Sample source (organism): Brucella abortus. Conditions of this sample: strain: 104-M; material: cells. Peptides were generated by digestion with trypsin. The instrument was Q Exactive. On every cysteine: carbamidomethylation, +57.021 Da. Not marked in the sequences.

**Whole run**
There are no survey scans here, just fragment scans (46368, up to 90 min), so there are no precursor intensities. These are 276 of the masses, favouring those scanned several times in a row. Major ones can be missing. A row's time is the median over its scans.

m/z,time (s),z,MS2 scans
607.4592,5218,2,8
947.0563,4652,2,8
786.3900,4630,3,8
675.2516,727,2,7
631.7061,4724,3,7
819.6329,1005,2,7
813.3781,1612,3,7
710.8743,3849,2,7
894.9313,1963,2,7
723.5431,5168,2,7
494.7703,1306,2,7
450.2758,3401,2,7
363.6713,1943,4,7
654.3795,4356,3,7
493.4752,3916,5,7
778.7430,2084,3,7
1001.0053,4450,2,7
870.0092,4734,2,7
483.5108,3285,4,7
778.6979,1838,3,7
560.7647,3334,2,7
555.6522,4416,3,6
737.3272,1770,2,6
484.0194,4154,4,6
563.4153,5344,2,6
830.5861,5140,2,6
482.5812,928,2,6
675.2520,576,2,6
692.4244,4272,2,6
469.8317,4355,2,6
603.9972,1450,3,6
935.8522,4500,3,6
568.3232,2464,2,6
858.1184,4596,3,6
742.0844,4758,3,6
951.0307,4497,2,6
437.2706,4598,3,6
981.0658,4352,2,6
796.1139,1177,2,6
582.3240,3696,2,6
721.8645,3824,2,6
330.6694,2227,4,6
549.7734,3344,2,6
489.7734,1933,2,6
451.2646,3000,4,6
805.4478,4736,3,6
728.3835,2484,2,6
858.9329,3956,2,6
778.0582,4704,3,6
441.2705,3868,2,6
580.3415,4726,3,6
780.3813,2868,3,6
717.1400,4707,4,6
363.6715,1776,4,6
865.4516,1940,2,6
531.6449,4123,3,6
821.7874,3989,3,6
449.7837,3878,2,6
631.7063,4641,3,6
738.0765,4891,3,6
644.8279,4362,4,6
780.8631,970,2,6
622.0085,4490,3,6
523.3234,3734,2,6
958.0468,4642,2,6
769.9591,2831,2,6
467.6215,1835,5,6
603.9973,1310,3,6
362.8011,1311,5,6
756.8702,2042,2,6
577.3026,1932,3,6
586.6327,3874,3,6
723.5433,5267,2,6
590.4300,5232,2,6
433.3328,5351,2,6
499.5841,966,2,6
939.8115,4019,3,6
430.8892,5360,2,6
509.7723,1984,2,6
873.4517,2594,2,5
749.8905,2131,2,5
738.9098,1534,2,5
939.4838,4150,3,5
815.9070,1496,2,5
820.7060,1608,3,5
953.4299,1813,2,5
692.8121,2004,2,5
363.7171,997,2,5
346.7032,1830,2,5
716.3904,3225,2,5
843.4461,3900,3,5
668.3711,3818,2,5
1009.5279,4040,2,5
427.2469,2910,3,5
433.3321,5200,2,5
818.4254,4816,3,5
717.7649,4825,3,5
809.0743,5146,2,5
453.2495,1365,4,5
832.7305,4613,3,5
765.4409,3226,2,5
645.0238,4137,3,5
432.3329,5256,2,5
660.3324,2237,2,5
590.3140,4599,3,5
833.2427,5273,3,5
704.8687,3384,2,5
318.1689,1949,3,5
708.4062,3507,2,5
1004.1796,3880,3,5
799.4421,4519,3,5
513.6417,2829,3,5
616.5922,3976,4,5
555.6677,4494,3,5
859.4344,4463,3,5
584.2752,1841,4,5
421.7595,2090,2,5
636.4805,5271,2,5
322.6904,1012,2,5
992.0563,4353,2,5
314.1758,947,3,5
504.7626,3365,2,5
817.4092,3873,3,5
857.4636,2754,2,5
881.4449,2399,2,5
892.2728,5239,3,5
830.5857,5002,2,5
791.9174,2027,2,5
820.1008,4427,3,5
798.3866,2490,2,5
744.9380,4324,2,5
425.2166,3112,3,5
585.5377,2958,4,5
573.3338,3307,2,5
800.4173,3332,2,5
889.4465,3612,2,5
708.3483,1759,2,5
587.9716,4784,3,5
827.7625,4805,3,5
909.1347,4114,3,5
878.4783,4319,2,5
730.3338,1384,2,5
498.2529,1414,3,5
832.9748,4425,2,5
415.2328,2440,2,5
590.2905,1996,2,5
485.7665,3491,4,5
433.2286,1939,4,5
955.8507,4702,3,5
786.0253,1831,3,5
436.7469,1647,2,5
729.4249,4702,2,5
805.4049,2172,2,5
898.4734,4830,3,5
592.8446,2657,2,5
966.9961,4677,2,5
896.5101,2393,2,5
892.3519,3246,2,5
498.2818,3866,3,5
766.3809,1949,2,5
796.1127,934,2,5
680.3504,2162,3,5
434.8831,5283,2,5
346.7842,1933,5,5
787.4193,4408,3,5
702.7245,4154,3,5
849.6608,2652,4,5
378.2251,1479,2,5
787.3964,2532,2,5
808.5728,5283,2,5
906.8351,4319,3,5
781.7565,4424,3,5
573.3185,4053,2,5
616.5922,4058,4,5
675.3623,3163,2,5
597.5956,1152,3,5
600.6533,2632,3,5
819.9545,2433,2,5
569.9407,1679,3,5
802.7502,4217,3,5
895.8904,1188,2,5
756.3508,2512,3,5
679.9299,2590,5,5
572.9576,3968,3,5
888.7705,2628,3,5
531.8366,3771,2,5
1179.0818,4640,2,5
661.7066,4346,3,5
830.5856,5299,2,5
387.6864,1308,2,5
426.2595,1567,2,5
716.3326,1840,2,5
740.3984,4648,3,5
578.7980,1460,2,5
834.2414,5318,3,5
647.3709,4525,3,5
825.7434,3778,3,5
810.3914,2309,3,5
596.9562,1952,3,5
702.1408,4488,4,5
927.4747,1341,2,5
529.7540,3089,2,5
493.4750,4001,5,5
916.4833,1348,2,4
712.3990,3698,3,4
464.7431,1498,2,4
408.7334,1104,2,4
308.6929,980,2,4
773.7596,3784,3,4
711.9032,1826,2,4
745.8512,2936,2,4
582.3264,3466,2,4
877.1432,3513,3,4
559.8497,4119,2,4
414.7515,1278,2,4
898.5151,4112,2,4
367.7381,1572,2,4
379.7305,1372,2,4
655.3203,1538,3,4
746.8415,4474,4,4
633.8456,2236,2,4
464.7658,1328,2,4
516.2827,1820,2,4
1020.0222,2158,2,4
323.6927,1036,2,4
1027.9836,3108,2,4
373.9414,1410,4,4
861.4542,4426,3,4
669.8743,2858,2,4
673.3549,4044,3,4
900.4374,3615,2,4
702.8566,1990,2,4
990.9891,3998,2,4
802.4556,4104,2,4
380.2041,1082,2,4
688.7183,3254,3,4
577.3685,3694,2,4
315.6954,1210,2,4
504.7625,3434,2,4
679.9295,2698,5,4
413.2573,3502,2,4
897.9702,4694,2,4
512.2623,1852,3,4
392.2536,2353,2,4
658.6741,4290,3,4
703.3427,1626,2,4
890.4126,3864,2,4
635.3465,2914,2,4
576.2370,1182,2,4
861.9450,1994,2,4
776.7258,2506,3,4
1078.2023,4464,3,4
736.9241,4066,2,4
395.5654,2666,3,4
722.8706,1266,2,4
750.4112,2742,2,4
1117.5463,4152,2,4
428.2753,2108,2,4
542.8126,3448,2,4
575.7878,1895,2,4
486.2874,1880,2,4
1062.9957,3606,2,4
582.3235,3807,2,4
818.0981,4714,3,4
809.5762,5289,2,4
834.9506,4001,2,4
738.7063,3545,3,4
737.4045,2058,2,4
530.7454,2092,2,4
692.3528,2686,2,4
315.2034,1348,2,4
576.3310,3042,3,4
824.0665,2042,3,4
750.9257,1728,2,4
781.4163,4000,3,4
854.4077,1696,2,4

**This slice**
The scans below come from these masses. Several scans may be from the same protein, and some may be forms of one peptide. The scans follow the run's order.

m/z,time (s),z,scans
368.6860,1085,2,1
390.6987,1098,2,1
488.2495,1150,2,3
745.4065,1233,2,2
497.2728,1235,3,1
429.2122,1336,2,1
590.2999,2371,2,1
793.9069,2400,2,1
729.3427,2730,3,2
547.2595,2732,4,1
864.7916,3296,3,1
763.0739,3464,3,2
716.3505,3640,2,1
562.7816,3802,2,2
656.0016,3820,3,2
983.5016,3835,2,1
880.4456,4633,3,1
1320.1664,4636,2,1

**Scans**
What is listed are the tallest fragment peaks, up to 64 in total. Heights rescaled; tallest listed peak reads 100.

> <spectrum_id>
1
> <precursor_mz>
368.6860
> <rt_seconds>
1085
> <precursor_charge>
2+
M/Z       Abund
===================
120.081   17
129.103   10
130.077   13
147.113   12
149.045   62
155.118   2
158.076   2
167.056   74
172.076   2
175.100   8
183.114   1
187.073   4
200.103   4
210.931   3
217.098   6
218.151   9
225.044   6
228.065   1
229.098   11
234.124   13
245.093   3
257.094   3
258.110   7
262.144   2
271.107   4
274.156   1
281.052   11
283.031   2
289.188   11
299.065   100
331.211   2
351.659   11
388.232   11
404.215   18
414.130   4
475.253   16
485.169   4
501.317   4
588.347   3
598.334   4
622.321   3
Fragment ions: 147.113 y1; 218.151 y2; 289.188 y3; 404.215 y4; 475.253 y5; 622.321 y6; 129.103 y1-H2O; 245.093 b2-NH3; 234.124 a2; 258.110 internal ADA; 120.081 immonium F
Candidate: NFADAAK [near certain]
Source protein: TPR domain protein (BruAb1_0425, Q57EW3)

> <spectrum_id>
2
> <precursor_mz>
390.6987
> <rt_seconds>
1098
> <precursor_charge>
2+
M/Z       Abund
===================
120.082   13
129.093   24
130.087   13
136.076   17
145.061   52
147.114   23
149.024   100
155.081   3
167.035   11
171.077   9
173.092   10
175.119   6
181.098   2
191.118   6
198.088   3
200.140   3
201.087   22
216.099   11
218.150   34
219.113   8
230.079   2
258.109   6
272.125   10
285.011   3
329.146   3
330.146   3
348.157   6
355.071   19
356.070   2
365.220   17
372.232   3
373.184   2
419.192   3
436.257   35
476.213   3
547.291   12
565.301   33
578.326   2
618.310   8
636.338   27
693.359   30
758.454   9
Fragment ions: 147.114 y1; 218.150 y2; 365.220 y3; 436.257 y4; 565.301 y5; 636.338 y6; 693.359 y7; 145.061 b2; 216.099 b3; 130.087 y1-NH3; 200.140 y2-H2O; 547.291 y5-H2O; 198.088 b3-H2O; 173.092 internal AE-CO; 191.118 internal AF-CO; 201.087 internal AE; 219.113 internal AF; 258.109 internal GAE; 272.125 internal AEA; 329.146 internal GAEA; 330.146 internal EAF-H2O; 348.157 internal EAF; 419.192 internal AEAF; 120.082 immonium F
Candidate: SGAEAFAK [near certain]
Source protein: TPR domain protein (BruAb1_0425, Q57EW3)

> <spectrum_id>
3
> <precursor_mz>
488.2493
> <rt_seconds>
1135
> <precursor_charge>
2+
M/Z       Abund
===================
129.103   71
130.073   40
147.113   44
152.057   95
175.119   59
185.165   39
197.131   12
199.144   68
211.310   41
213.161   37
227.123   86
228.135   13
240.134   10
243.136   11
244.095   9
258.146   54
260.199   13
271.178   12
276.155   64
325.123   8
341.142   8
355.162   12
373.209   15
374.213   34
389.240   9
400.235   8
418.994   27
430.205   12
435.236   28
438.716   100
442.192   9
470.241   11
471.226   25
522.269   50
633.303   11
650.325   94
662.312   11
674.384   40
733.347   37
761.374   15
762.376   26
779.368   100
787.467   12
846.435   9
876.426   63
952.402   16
Fragment ions: 175.119 y1; 435.236 y3; 522.269 y4; 650.325 y5; 779.368 y6; 876.426 y7; 438.716 y7++; 197.131 b2; 633.303 y5-NH3; 430.205 y7-NH3++; 355.162 internal PEQ; 442.192 internal PEQS
Candidate: VPEQSPYR [near certain]
Source protein: TPR domain protein (BruAb1_0425, Q57EW3)

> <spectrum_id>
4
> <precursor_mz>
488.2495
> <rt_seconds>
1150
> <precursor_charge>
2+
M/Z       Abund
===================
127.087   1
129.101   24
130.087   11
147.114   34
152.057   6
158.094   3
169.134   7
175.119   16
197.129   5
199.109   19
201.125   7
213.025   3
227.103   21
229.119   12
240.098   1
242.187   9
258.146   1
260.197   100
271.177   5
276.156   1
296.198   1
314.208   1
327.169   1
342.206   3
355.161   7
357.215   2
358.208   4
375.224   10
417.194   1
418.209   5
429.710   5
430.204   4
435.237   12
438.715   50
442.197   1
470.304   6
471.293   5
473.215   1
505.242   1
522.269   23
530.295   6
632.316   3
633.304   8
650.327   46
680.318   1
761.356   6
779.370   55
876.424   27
The same precursor as scan 3 and at about the same time. Shared peaks include that scan's b2, y1, y3, y4, y5, y6, y7 and y7++.
Fragment ions: 175.119 y1; 435.237 y3; 522.269 y4; 650.327 y5; 779.370 y6; 876.424 y7; 438.715 y7++; 197.129 b2; 158.094 y1-NH3; 418.209 y3-NH3; 505.242 y4-NH3; 632.316 y5-H2O; 633.304 y5-NH3; 761.356 y6-H2O; 429.710 y7-H2O++; 430.204 y7-NH3++; 169.134 a2; 199.109 internal PE-CO; 227.103 internal PE; 355.161 internal PEQ; 442.197 internal PEQS
Candidate: VPEQSPYR [near certain]
Source protein: TPR domain protein (BruAb1_0425, Q57EW3)

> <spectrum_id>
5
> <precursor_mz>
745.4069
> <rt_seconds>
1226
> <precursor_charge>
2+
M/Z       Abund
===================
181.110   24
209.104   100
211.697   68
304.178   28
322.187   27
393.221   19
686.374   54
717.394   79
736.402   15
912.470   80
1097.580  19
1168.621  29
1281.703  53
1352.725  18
Fragment ions: 686.374 y6; 912.470 y8; 1097.580 y10; 1168.621 y11; 1281.703 y12; 1352.725 y13; 209.104 b2; 322.187 b3; 393.221 b4; 304.178 b3-H2O; 181.110 a2; 736.402 p-H2O++
Candidate: HAIAGKPEPEELAK [very likely]
Source protein: TPR domain protein (BruAb1_0425, Q57EW3)

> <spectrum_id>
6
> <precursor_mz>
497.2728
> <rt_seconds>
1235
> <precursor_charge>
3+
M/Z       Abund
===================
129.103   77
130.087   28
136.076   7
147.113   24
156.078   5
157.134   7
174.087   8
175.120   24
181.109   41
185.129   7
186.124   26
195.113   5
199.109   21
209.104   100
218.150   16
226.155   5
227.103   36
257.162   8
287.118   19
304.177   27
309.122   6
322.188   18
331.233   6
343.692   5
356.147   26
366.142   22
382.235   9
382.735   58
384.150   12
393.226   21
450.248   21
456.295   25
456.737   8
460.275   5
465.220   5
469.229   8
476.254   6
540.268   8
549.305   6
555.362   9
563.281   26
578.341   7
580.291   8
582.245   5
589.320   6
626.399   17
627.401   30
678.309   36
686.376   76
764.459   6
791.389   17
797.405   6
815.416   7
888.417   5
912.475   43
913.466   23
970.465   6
The same neutral mass as scan 5, at another charge and at about the same time. Shared peaks include scan 5's b2, b3, b4, y6 and y8.
Fragment ions: 147.113 y1; 218.150 y2; 331.233 y3; 460.275 y4; 589.320 y5; 686.376 y6; 343.692 y6++; 815.416 y7; 912.475 y8; 456.737 y8++; 549.305 y10++; 209.104 b2; 322.188 b3; 393.226 b4; 450.248 b5; 578.341 b6; 580.291 b11++; 129.103 y1-H2O; 130.087 y1-NH3; 797.405 y7-H2O; 304.177 b3-H2O; 181.109 a2; 157.134 internal AI-CO; 185.129 internal AI; 186.124 internal GK; 199.109 internal PE-CO; 226.155 internal KP; 227.103 internal PE; 257.162 internal AGK; 356.147 internal EPE; 469.229 internal PEEL; 540.268 internal PEELA; 582.245 internal PEPEE
Candidate: HAIAGKPEPEELAK [near certain]
Source protein: TPR domain protein (BruAb1_0425, Q57EW3)

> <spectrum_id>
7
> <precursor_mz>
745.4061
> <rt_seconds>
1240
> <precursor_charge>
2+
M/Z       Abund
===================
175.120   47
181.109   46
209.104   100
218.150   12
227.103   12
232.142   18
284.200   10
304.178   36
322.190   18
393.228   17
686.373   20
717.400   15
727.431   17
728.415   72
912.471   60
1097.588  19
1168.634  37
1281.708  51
The same neutral mass as scan 6, in a different charge state and at about the same time. Shared peaks include that scan's b2, b3, b4, y2, y6 and y8.
Fragment ions: 218.150 y2; 686.373 y6; 912.471 y8; 1097.588 y10; 1168.634 y11; 1281.708 y12; 209.104 b2; 322.190 b3; 393.228 b4; 304.178 b3-H2O; 181.109 a2; 227.103 internal PE
Candidate: HAIAGKPEPEELAK [very likely]
Source protein: TPR domain protein (BruAb1_0425, Q57EW3)

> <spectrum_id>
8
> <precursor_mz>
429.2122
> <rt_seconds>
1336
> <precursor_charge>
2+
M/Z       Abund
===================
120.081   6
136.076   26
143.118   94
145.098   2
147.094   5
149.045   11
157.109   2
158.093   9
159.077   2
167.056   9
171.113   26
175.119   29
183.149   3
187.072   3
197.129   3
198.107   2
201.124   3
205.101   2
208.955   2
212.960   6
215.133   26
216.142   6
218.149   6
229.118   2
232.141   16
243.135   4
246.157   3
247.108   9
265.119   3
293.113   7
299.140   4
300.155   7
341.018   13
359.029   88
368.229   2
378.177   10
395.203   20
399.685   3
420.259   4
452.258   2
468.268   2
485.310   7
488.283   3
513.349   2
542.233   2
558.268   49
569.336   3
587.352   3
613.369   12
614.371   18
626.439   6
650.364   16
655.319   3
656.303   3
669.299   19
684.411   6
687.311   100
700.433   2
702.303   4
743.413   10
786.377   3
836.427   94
Fragment ions: 175.119 y1; 232.141 y2; 395.203 y3; 558.268 y4; 687.311 y5; 786.377 y6; 171.113 b2; 300.155 b3; 157.109 y1-H2O; 158.093 y1-NH3; 378.177 y3-NH3; 669.299 y5-H2O; 143.118 a2; 201.124 internal VE-CO; 229.118 internal VE; 265.119 internal EY-CO; 293.113 internal EY; 136.076 immonium Y
Candidate: AVEYYGR [near certain]
Source protein: TPR domain protein (BruAb1_0425, Q57EW3)

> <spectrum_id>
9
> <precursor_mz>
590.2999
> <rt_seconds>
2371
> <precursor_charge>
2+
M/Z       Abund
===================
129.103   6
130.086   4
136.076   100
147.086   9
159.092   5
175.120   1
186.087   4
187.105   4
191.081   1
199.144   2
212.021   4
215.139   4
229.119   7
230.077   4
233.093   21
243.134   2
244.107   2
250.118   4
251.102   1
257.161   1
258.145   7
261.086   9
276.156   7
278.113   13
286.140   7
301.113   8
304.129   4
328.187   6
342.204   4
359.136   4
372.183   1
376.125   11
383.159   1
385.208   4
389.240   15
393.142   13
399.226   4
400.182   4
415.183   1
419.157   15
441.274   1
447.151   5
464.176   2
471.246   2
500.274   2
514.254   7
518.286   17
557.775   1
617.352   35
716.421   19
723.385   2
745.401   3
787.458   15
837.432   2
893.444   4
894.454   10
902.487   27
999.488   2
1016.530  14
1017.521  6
Fragment ions: 276.156 y2; 389.240 y3; 518.286 y4; 617.352 y5; 716.421 y6; 787.458 y7; 902.487 y8; 1016.530 y9; 278.113 b2; 393.142 b3; 464.176 b4; 129.103 y1-H2O; 130.086 y1-NH3; 258.145 y2-H2O; 500.274 y4-H2O; 261.086 b2-NH3; 447.151 b4-NH3; 250.118 a2; 199.144 internal VV; 215.139 internal EL-CO; 229.119 internal VE; 230.077 internal ND; 243.134 internal EL; 286.140 internal DAV; 301.113 internal NDA; 328.187 internal VVE; 342.204 internal VEL; 385.208 internal DAVV; 399.226 internal AVVE; 400.182 internal NDAV; 441.274 internal VVEL; 471.246 internal VELE; 136.076 immonium Y
Candidate: YNDAVVELEK [near certain]
Source protein: TPR domain protein (BruAb1_0425, Q57EW3)

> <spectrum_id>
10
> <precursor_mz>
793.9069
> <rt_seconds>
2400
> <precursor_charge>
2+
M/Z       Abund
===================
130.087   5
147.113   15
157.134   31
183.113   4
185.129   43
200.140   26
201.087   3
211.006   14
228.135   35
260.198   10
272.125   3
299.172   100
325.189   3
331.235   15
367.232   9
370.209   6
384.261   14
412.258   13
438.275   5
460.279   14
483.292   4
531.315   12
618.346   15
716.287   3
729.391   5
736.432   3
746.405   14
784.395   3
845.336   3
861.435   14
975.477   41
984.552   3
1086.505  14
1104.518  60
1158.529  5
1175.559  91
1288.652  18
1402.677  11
Fragment ions: 147.113 y1; 260.198 y2; 331.235 y3; 460.279 y4; 531.315 y5; 618.346 y6; 746.405 y7; 861.435 y8; 975.477 y9; 1104.518 y10; 1175.559 y11; 1288.652 y12; 1402.677 y13; 185.129 b2; 299.172 b3; 412.258 b4; 483.292 b5; 130.087 y1-NH3; 1086.505 y10-H2O; 1158.529 y11-NH3; 157.134 a2; 384.261 a4; 200.140 internal LN-CO; 201.087 internal AE; 228.135 internal LN; 272.125 internal AEA
Candidate: ALNLAENDQSAEAIK [near certain]
Source protein: TPR domain protein (BruAb1_0425, Q57EW3)

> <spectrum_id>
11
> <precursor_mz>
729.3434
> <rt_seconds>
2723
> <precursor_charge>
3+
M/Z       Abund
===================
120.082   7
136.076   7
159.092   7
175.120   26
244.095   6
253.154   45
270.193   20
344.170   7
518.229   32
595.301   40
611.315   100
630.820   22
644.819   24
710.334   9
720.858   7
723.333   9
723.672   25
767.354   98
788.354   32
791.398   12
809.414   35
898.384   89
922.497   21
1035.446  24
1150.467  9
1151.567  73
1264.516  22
Fragment ions: 175.120 y1; 595.301 y4; 710.334 y5; 767.354 y6; 898.384 y7; 1035.446 y8; 518.229 y8++; 1150.467 y9; 1264.516 y10; 788.354 y13++; 270.193 b2; 611.315 b5; 809.414 b7; 922.497 b8; 1151.567 b10; 644.819 b11++; 344.170 y2-NH3; 791.398 b7-H2O; 723.333 p-H2O+++; 723.672 p-NH3+++; 136.076 immonium Y; 159.092 immonium W
Candidate: LRPEDPTINDHMGDAYWR [near certain]
Source protein: TPR domain protein (BruAb1_0425, Q57EW3)

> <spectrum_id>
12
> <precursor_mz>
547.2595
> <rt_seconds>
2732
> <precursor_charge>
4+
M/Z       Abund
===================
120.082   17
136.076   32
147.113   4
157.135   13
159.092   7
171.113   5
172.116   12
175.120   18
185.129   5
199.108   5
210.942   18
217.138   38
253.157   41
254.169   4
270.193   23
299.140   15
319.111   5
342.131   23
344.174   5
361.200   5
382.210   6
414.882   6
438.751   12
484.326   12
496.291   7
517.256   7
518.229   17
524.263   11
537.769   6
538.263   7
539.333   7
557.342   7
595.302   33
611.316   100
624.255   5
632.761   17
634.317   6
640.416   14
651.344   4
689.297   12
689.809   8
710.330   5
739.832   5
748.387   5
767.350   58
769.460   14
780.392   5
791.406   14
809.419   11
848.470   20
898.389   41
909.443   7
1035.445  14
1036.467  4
The same neutral mass as scan 11, in a different charge state and at about the same time. Recurring here: scan 11's b7, y1, y4, y5, y6, y7, y8 and y8++.
Fragment ions: 175.120 y1; 361.200 y2; 524.263 y3; 595.302 y4; 710.330 y5; 767.350 y6; 898.389 y7; 1035.445 y8; 518.229 y8++; 632.761 y10++; 739.832 y12++; 270.193 b2; 496.291 b4; 611.316 b5; 809.419 b7; 344.174 y2-NH3; 624.255 y10-NH3++; 791.406 b7-H2O; 171.113 internal PT-CO; 199.108 internal PT; 342.131 internal PED; 136.076 immonium Y; 159.092 immonium W
Candidate: LRPEDPTINDHMGDAYWR [near certain]
Source protein: TPR domain protein (BruAb1_0425, Q57EW3)

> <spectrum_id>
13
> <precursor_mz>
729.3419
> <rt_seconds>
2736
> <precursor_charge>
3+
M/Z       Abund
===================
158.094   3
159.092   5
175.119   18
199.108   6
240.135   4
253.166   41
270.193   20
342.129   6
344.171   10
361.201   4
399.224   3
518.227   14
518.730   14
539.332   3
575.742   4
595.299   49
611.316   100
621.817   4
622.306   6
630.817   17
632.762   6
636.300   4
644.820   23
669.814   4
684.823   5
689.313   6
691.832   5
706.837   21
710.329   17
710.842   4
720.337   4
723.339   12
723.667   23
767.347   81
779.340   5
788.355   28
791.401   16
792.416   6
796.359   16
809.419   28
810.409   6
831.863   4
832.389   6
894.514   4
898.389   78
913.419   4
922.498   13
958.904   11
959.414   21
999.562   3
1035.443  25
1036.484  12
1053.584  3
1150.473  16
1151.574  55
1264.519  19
Same precursor as scan 11 and at about the same time. Recurring here: scan 11's y5, y6, y7, y8, y8++, y9, y10 and y13++.
Fragment ions: 175.119 y1; 361.201 y2; 595.299 y4; 710.329 y5; 767.347 y6; 898.389 y7; 1035.443 y8; 518.227 y8++; 1150.473 y9; 575.742 y9++; 1264.519 y10; 632.762 y10++; 689.313 y11++; 788.355 y13++; 958.904 y16++; 270.193 b2; 611.316 b5; 809.419 b7; 922.498 b8; 1151.574 b10; 644.820 b11++; 796.359 b14++; 913.419 b16++; 158.094 y1-NH3; 344.171 y2-NH3; 779.340 y13-H2O++; 253.166 b2-NH3; 240.135 b4-NH3++; 791.401 b7-H2O; 636.300 b11-NH3++; 723.339 p-H2O+++; 723.667 p-NH3+++; 199.108 internal PT; 342.129 internal PED; 159.092 immonium W; 518.730 y8++ isotope
Candidate: LRPEDPTINDHMGDAYWR [near certain]
Source protein: TPR domain protein (BruAb1_0425, Q57EW3)

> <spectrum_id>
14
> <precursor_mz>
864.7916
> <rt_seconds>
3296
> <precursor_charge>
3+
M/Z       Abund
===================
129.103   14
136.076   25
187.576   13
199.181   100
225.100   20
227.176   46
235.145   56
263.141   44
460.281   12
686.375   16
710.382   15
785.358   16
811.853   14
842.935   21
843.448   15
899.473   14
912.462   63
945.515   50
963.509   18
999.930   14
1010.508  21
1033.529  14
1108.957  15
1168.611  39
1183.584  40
Against scan 5, this peptide measures about 1102.55 Da heavier. Recurring here: scan 5's y6, y8 and y11.
Fragment ions: 460.281 y4; 686.375 y6; 912.462 y8; 1168.611 y11; 1183.584 y21++; 227.176 b2; 129.103 y1-H2O; 199.181 a2
Candidate: LLEATFQWNHAIAGKPEPEELAK [toss-up]
Source protein: TPR domain protein (BruAb1_0425, Q57EW3), if the peptide is right

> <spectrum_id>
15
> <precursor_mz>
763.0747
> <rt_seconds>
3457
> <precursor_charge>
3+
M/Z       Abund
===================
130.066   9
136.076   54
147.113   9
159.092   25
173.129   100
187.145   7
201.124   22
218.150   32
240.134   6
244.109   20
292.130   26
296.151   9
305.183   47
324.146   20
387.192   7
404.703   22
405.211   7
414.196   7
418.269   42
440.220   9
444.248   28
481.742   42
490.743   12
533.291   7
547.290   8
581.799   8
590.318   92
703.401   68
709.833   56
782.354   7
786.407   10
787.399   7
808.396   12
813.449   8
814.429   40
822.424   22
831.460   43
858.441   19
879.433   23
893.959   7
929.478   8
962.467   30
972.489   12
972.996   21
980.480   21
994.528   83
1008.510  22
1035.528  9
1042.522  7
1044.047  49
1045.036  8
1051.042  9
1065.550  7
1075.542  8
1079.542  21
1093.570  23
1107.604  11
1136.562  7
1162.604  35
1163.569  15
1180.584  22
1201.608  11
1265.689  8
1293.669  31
Fragment ions: 147.113 y1; 218.150 y2; 305.183 y3; 418.269 y4; 533.291 y5; 590.318 y6; 703.401 y7; 831.460 y8; 994.528 y9; 1107.604 y10; 1044.047 y19++; 201.124 b2; 1008.510 b9; 1079.542 b10; 1180.584 b11; 1293.669 b12; 1035.528 b19++; 813.449 y8-H2O; 814.429 y8-NH3; 1162.604 b11-H2O; 1163.569 b11-NH3; 581.799 b11-H2O++; 173.129 a2; 1265.689 a12; 292.130 internal YQ; 387.192 internal DISA; 414.196 internal QLGD; 136.076 immonium Y
Candidate: SLPLRPDNDATLYQLGDISAK [near certain]
Source protein: TPR domain protein (BruAb1_0425, Q57EW3)

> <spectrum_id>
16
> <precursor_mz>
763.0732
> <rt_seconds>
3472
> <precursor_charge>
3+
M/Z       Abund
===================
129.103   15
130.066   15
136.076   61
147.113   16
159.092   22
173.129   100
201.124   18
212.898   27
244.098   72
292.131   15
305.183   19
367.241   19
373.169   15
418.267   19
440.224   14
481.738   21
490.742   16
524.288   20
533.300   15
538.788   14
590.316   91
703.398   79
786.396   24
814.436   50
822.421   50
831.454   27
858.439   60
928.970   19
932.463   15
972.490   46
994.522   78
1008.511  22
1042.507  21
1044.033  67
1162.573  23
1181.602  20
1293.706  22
The same precursor as scan 15 and at about the same time. Recurring here: that scan's y1, y3, y4, y6, y7, y8, y9 and y19++.
Fragment ions: 147.113 y1; 305.183 y3; 418.267 y4; 590.316 y6; 703.398 y7; 831.454 y8; 994.522 y9; 1044.033 y19++; 201.124 b2; 1008.511 b9; 129.103 y1-H2O; 814.436 y8-NH3; 173.129 a2; 292.131 internal YQ; 136.076 immonium Y
Candidate: SLPLRPDNDATLYQLGDISAK [near certain]
Source protein: TPR domain protein (BruAb1_0425, Q57EW3)

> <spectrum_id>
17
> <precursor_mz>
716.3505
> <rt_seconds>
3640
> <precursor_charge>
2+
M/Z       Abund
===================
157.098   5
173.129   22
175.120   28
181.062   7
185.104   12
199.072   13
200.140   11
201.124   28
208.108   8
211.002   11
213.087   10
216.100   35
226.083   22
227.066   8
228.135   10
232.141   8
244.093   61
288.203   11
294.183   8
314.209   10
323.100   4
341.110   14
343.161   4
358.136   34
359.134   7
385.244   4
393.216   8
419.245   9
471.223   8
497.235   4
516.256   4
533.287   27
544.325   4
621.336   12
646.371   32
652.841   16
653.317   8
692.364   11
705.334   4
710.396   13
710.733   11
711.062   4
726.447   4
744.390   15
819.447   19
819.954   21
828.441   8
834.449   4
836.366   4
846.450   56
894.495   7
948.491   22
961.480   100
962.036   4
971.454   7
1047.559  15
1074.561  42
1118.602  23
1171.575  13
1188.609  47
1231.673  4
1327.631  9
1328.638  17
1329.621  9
Fragment ions: 175.120 y1; 288.203 y2; 419.245 y3; 533.287 y4; 646.371 y5; 846.450 y7; 961.480 y8; 1074.561 y9; 1188.609 y10; 244.093 b2; 358.136 b3; 471.223 b4; 516.256 y4-NH3; 828.441 y7-H2O; 1171.575 y10-NH3; 226.083 b2-H2O; 227.066 b2-NH3; 341.110 b3-NH3; 216.100 a2; 200.140 internal NL-CO; 228.135 internal NL; 343.161 internal NLD
Candidate: NENLDEALNMIR [near certain]
Source protein: TPR domain protein (BruAb1_0425, Q57EW3)

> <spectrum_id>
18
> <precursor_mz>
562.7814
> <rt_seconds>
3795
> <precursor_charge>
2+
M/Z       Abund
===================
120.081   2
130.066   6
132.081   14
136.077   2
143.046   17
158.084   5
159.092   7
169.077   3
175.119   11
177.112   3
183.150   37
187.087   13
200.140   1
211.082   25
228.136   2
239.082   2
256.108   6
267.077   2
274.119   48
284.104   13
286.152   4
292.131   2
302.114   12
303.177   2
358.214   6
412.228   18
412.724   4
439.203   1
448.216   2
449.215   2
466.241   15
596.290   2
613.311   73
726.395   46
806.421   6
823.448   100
Fragment ions: 175.119 y1; 303.177 y2; 466.241 y3; 613.311 y4; 726.395 y5; 823.448 y6; 412.228 y6++; 302.114 b2; 286.152 y2-NH3; 449.215 y3-NH3; 596.290 y4-NH3; 806.421 y6-NH3; 284.104 b2-H2O; 274.119 a2; 292.131 internal YQ; 358.214 internal PLF; 120.081 immonium F; 136.077 immonium Y; 159.092 immonium W
Candidate: DWPLFYQR [near certain]
Source protein: TPR domain protein (BruAb1_0425, Q57EW3)

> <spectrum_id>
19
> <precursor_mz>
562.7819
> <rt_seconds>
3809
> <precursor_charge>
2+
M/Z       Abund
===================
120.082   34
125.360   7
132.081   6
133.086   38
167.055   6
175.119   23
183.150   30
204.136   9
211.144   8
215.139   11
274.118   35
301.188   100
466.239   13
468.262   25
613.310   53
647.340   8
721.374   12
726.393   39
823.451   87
Same precursor as scan 18 and at about the same time. Shared peaks include that scan's y1, y3, y4, y5 and y6.
Fragment ions: 175.119 y1; 466.239 y3; 613.310 y4; 726.393 y5; 823.451 y6; 274.118 a2; 183.150 internal PL-CO; 211.144 internal PL; 120.082 immonium F
Candidate: DWPLFYQR [near certain]
Source protein: TPR domain protein (BruAb1_0425, Q57EW3)

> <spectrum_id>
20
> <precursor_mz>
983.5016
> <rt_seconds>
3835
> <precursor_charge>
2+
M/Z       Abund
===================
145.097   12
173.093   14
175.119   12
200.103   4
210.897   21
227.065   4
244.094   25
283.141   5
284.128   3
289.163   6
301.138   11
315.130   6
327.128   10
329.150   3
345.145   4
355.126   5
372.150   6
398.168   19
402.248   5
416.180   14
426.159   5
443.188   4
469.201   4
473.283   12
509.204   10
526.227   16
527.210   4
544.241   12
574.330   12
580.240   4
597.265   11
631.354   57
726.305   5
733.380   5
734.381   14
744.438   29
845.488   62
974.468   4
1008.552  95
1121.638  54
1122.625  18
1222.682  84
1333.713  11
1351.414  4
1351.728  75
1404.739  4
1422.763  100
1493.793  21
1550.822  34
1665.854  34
Fragment ions: 175.119 y1; 289.163 y2; 402.248 y3; 473.283 y4; 574.330 y5; 631.354 y6; 744.438 y7; 845.488 y8; 1008.552 y9; 1121.638 y10; 1222.682 y11; 1351.728 y12; 1422.763 y13; 1493.793 y14; 1550.822 y15; 1665.854 y16; 173.093 b2; 416.180 b4; 544.241 b6; 1333.713 y12-H2O; 1404.739 y13-H2O; 283.141 b3-H2O; 284.128 b3-NH3; 398.168 b4-H2O; 526.227 b6-H2O; 527.210 b6-NH3; 597.265 b7-H2O; 726.305 b8-H2O; 145.097 a2; 200.103 internal AQ; 244.094 internal QD; 315.130 internal AQD; 329.150 internal GAAE; 372.150 internal AQDG
Candidate: TAQDGAAETLYTLGTAINR [near certain]
Source protein: TPR domain protein (BruAb1_0425, Q57EW3)

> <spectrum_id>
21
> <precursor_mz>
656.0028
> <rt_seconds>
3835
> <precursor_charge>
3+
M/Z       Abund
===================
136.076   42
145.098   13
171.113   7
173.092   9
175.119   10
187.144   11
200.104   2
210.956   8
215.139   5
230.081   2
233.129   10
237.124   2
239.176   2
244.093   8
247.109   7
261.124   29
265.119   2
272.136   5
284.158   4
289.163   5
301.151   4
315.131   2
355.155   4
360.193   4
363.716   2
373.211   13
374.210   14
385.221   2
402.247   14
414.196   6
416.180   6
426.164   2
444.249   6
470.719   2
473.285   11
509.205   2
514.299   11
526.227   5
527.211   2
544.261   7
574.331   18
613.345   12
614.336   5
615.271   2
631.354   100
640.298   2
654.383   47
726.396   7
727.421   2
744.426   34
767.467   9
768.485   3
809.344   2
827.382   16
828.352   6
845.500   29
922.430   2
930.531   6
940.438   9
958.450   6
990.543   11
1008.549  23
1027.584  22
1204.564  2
The same neutral mass as scan 20, at another charge and at about the same time. The peaks in common include that scan's b4, y1, y2, y3, y4, y5, y6 and y9.
Fragment ions: 175.119 y1; 289.163 y2; 402.247 y3; 473.285 y4; 574.331 y5; 631.354 y6; 1008.549 y9; 173.092 b2; 301.151 b3; 416.180 b4; 615.271 b7; 958.450 b10; 272.136 y2-NH3; 385.221 y3-NH3; 613.345 y6-H2O; 363.716 y7-H2O++; 990.543 y9-H2O; 526.227 b6-H2O; 527.211 b6-NH3; 940.438 b10-H2O; 145.098 a2; 187.144 internal TL-CO; 200.104 internal AQ; 215.139 internal TL; 237.124 internal YT-CO; 244.093 internal QD; 247.109 internal YT-H2O; 265.119 internal YT; 315.131 internal AQD; 136.076 immonium Y
Candidate: TAQDGAAETLYTLGTAINR [near certain]
Source protein: TPR domain protein (BruAb1_0425, Q57EW3)
Likely co-fragmented peptide: IGLPYIPIAPEK/2 at m/z 655.89, with 171.113 b2; 373.211 y3; 444.249 y4; 654.383 y6; 767.467 y7; 930.531 y8; 1027.584 y9

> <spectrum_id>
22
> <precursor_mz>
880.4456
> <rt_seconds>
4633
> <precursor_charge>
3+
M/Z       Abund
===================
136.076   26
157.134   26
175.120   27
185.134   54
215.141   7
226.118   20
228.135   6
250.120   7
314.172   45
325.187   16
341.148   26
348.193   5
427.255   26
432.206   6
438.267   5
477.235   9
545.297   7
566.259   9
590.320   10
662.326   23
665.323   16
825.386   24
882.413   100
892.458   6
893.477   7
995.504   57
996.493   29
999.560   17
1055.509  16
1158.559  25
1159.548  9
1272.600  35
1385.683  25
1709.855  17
Fragment ions: 175.120 y1; 662.326 y5; 825.386 y6; 882.413 y7; 995.504 y8; 1158.559 y9; 1272.600 y10; 1385.683 y11; 1709.855 y14; 314.172 b3; 427.255 b4; 590.320 b5; 157.134 a2; 226.118 internal QP; 228.135 internal QV; 325.187 internal PQV; 341.148 internal PDQ; 566.259 internal PDQPQ; 665.323 internal PDQPQV; 136.076 immonium Y
Candidate: ALELYPDQPQVLNYLGYSWVDR [near certain]
Source protein: TPR domain protein (BruAb1_0425, Q57EW3)

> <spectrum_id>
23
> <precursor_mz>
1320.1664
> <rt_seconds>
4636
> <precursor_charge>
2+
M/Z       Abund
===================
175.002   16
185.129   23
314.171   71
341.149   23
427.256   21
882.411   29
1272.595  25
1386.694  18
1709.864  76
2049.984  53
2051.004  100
Same neutral mass as scan 22, in a different charge state and at about the same time. The peaks in common include that scan's b3, b4, y7, y10 and y14.
Fragment ions: 882.411 y7; 1272.595 y10; 1709.864 y14; 2049.984 y17; 185.129 b2; 314.171 b3; 427.256 b4; 2051.004 y17 isotope
Candidate: ALELYPDQPQVLNYLGYSWVDR [very likely]
Source protein: TPR domain protein (BruAb1_0425, Q57EW3)

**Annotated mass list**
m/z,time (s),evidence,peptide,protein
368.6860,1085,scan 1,NFADAAK,TPR domain protein (Q57EW3)
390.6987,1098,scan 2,SGAEAFAK,TPR domain protein (Q57EW3)
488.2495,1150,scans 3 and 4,VPEQSPYR,TPR domain protein (Q57EW3)
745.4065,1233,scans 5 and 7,HAIAGKPEPEELAK,TPR domain protein (Q57EW3)
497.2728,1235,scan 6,HAIAGKPEPEELAK,TPR domain protein (Q57EW3)
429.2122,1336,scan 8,AVEYYGR,TPR domain protein (Q57EW3)
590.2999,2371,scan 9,YNDAVVELEK,TPR domain protein (Q57EW3)
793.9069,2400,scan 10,ALNLAENDQSAEAIK,TPR domain protein (Q57EW3)
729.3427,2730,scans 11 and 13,LRPEDPTINDHMGDAYWR,TPR domain protein (Q57EW3)
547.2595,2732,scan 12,LRPEDPTINDHMGDAYWR,TPR domain protein (Q57EW3)
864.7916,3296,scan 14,LLEATFQWNHAIAGKPEPEELAK (uncertain),"TPR domain protein (Q57EW3), if the peptide is right"
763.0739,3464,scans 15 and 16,SLPLRPDNDATLYQLGDISAK,TPR domain protein (Q57EW3)
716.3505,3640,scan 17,NENLDEALNMIR,TPR domain protein (Q57EW3)
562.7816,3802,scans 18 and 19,DWPLFYQR,TPR domain protein (Q57EW3)
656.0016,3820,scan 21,TAQDGAAETLYTLGTAINR,TPR domain protein (Q57EW3)
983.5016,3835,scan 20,TAQDGAAETLYTLGTAINR,TPR domain protein (Q57EW3)
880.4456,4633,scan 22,ALELYPDQPQVLNYLGYSWVDR,TPR domain protein (Q57EW3)
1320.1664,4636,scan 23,ALELYPDQPQVLNYLGYSWVDR,TPR domain protein (Q57EW3)

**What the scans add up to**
- Scans 1, 2, 3, 4, 5, 6, 7, 8, 9, 10, 11, 12, 13, 15, 16, 17, 18, 19, 20, 21, 22 and 23: 13 peptides of TPR domain protein (BruAb1_0425, Q57EW3). These scans cover residues 278-304, 310-330, 337-351, 359-373, 401-407, 423-430, 450-483, 509-518, 522-539 and 552-565 of its 621 residues. Scan 14 may belong here too.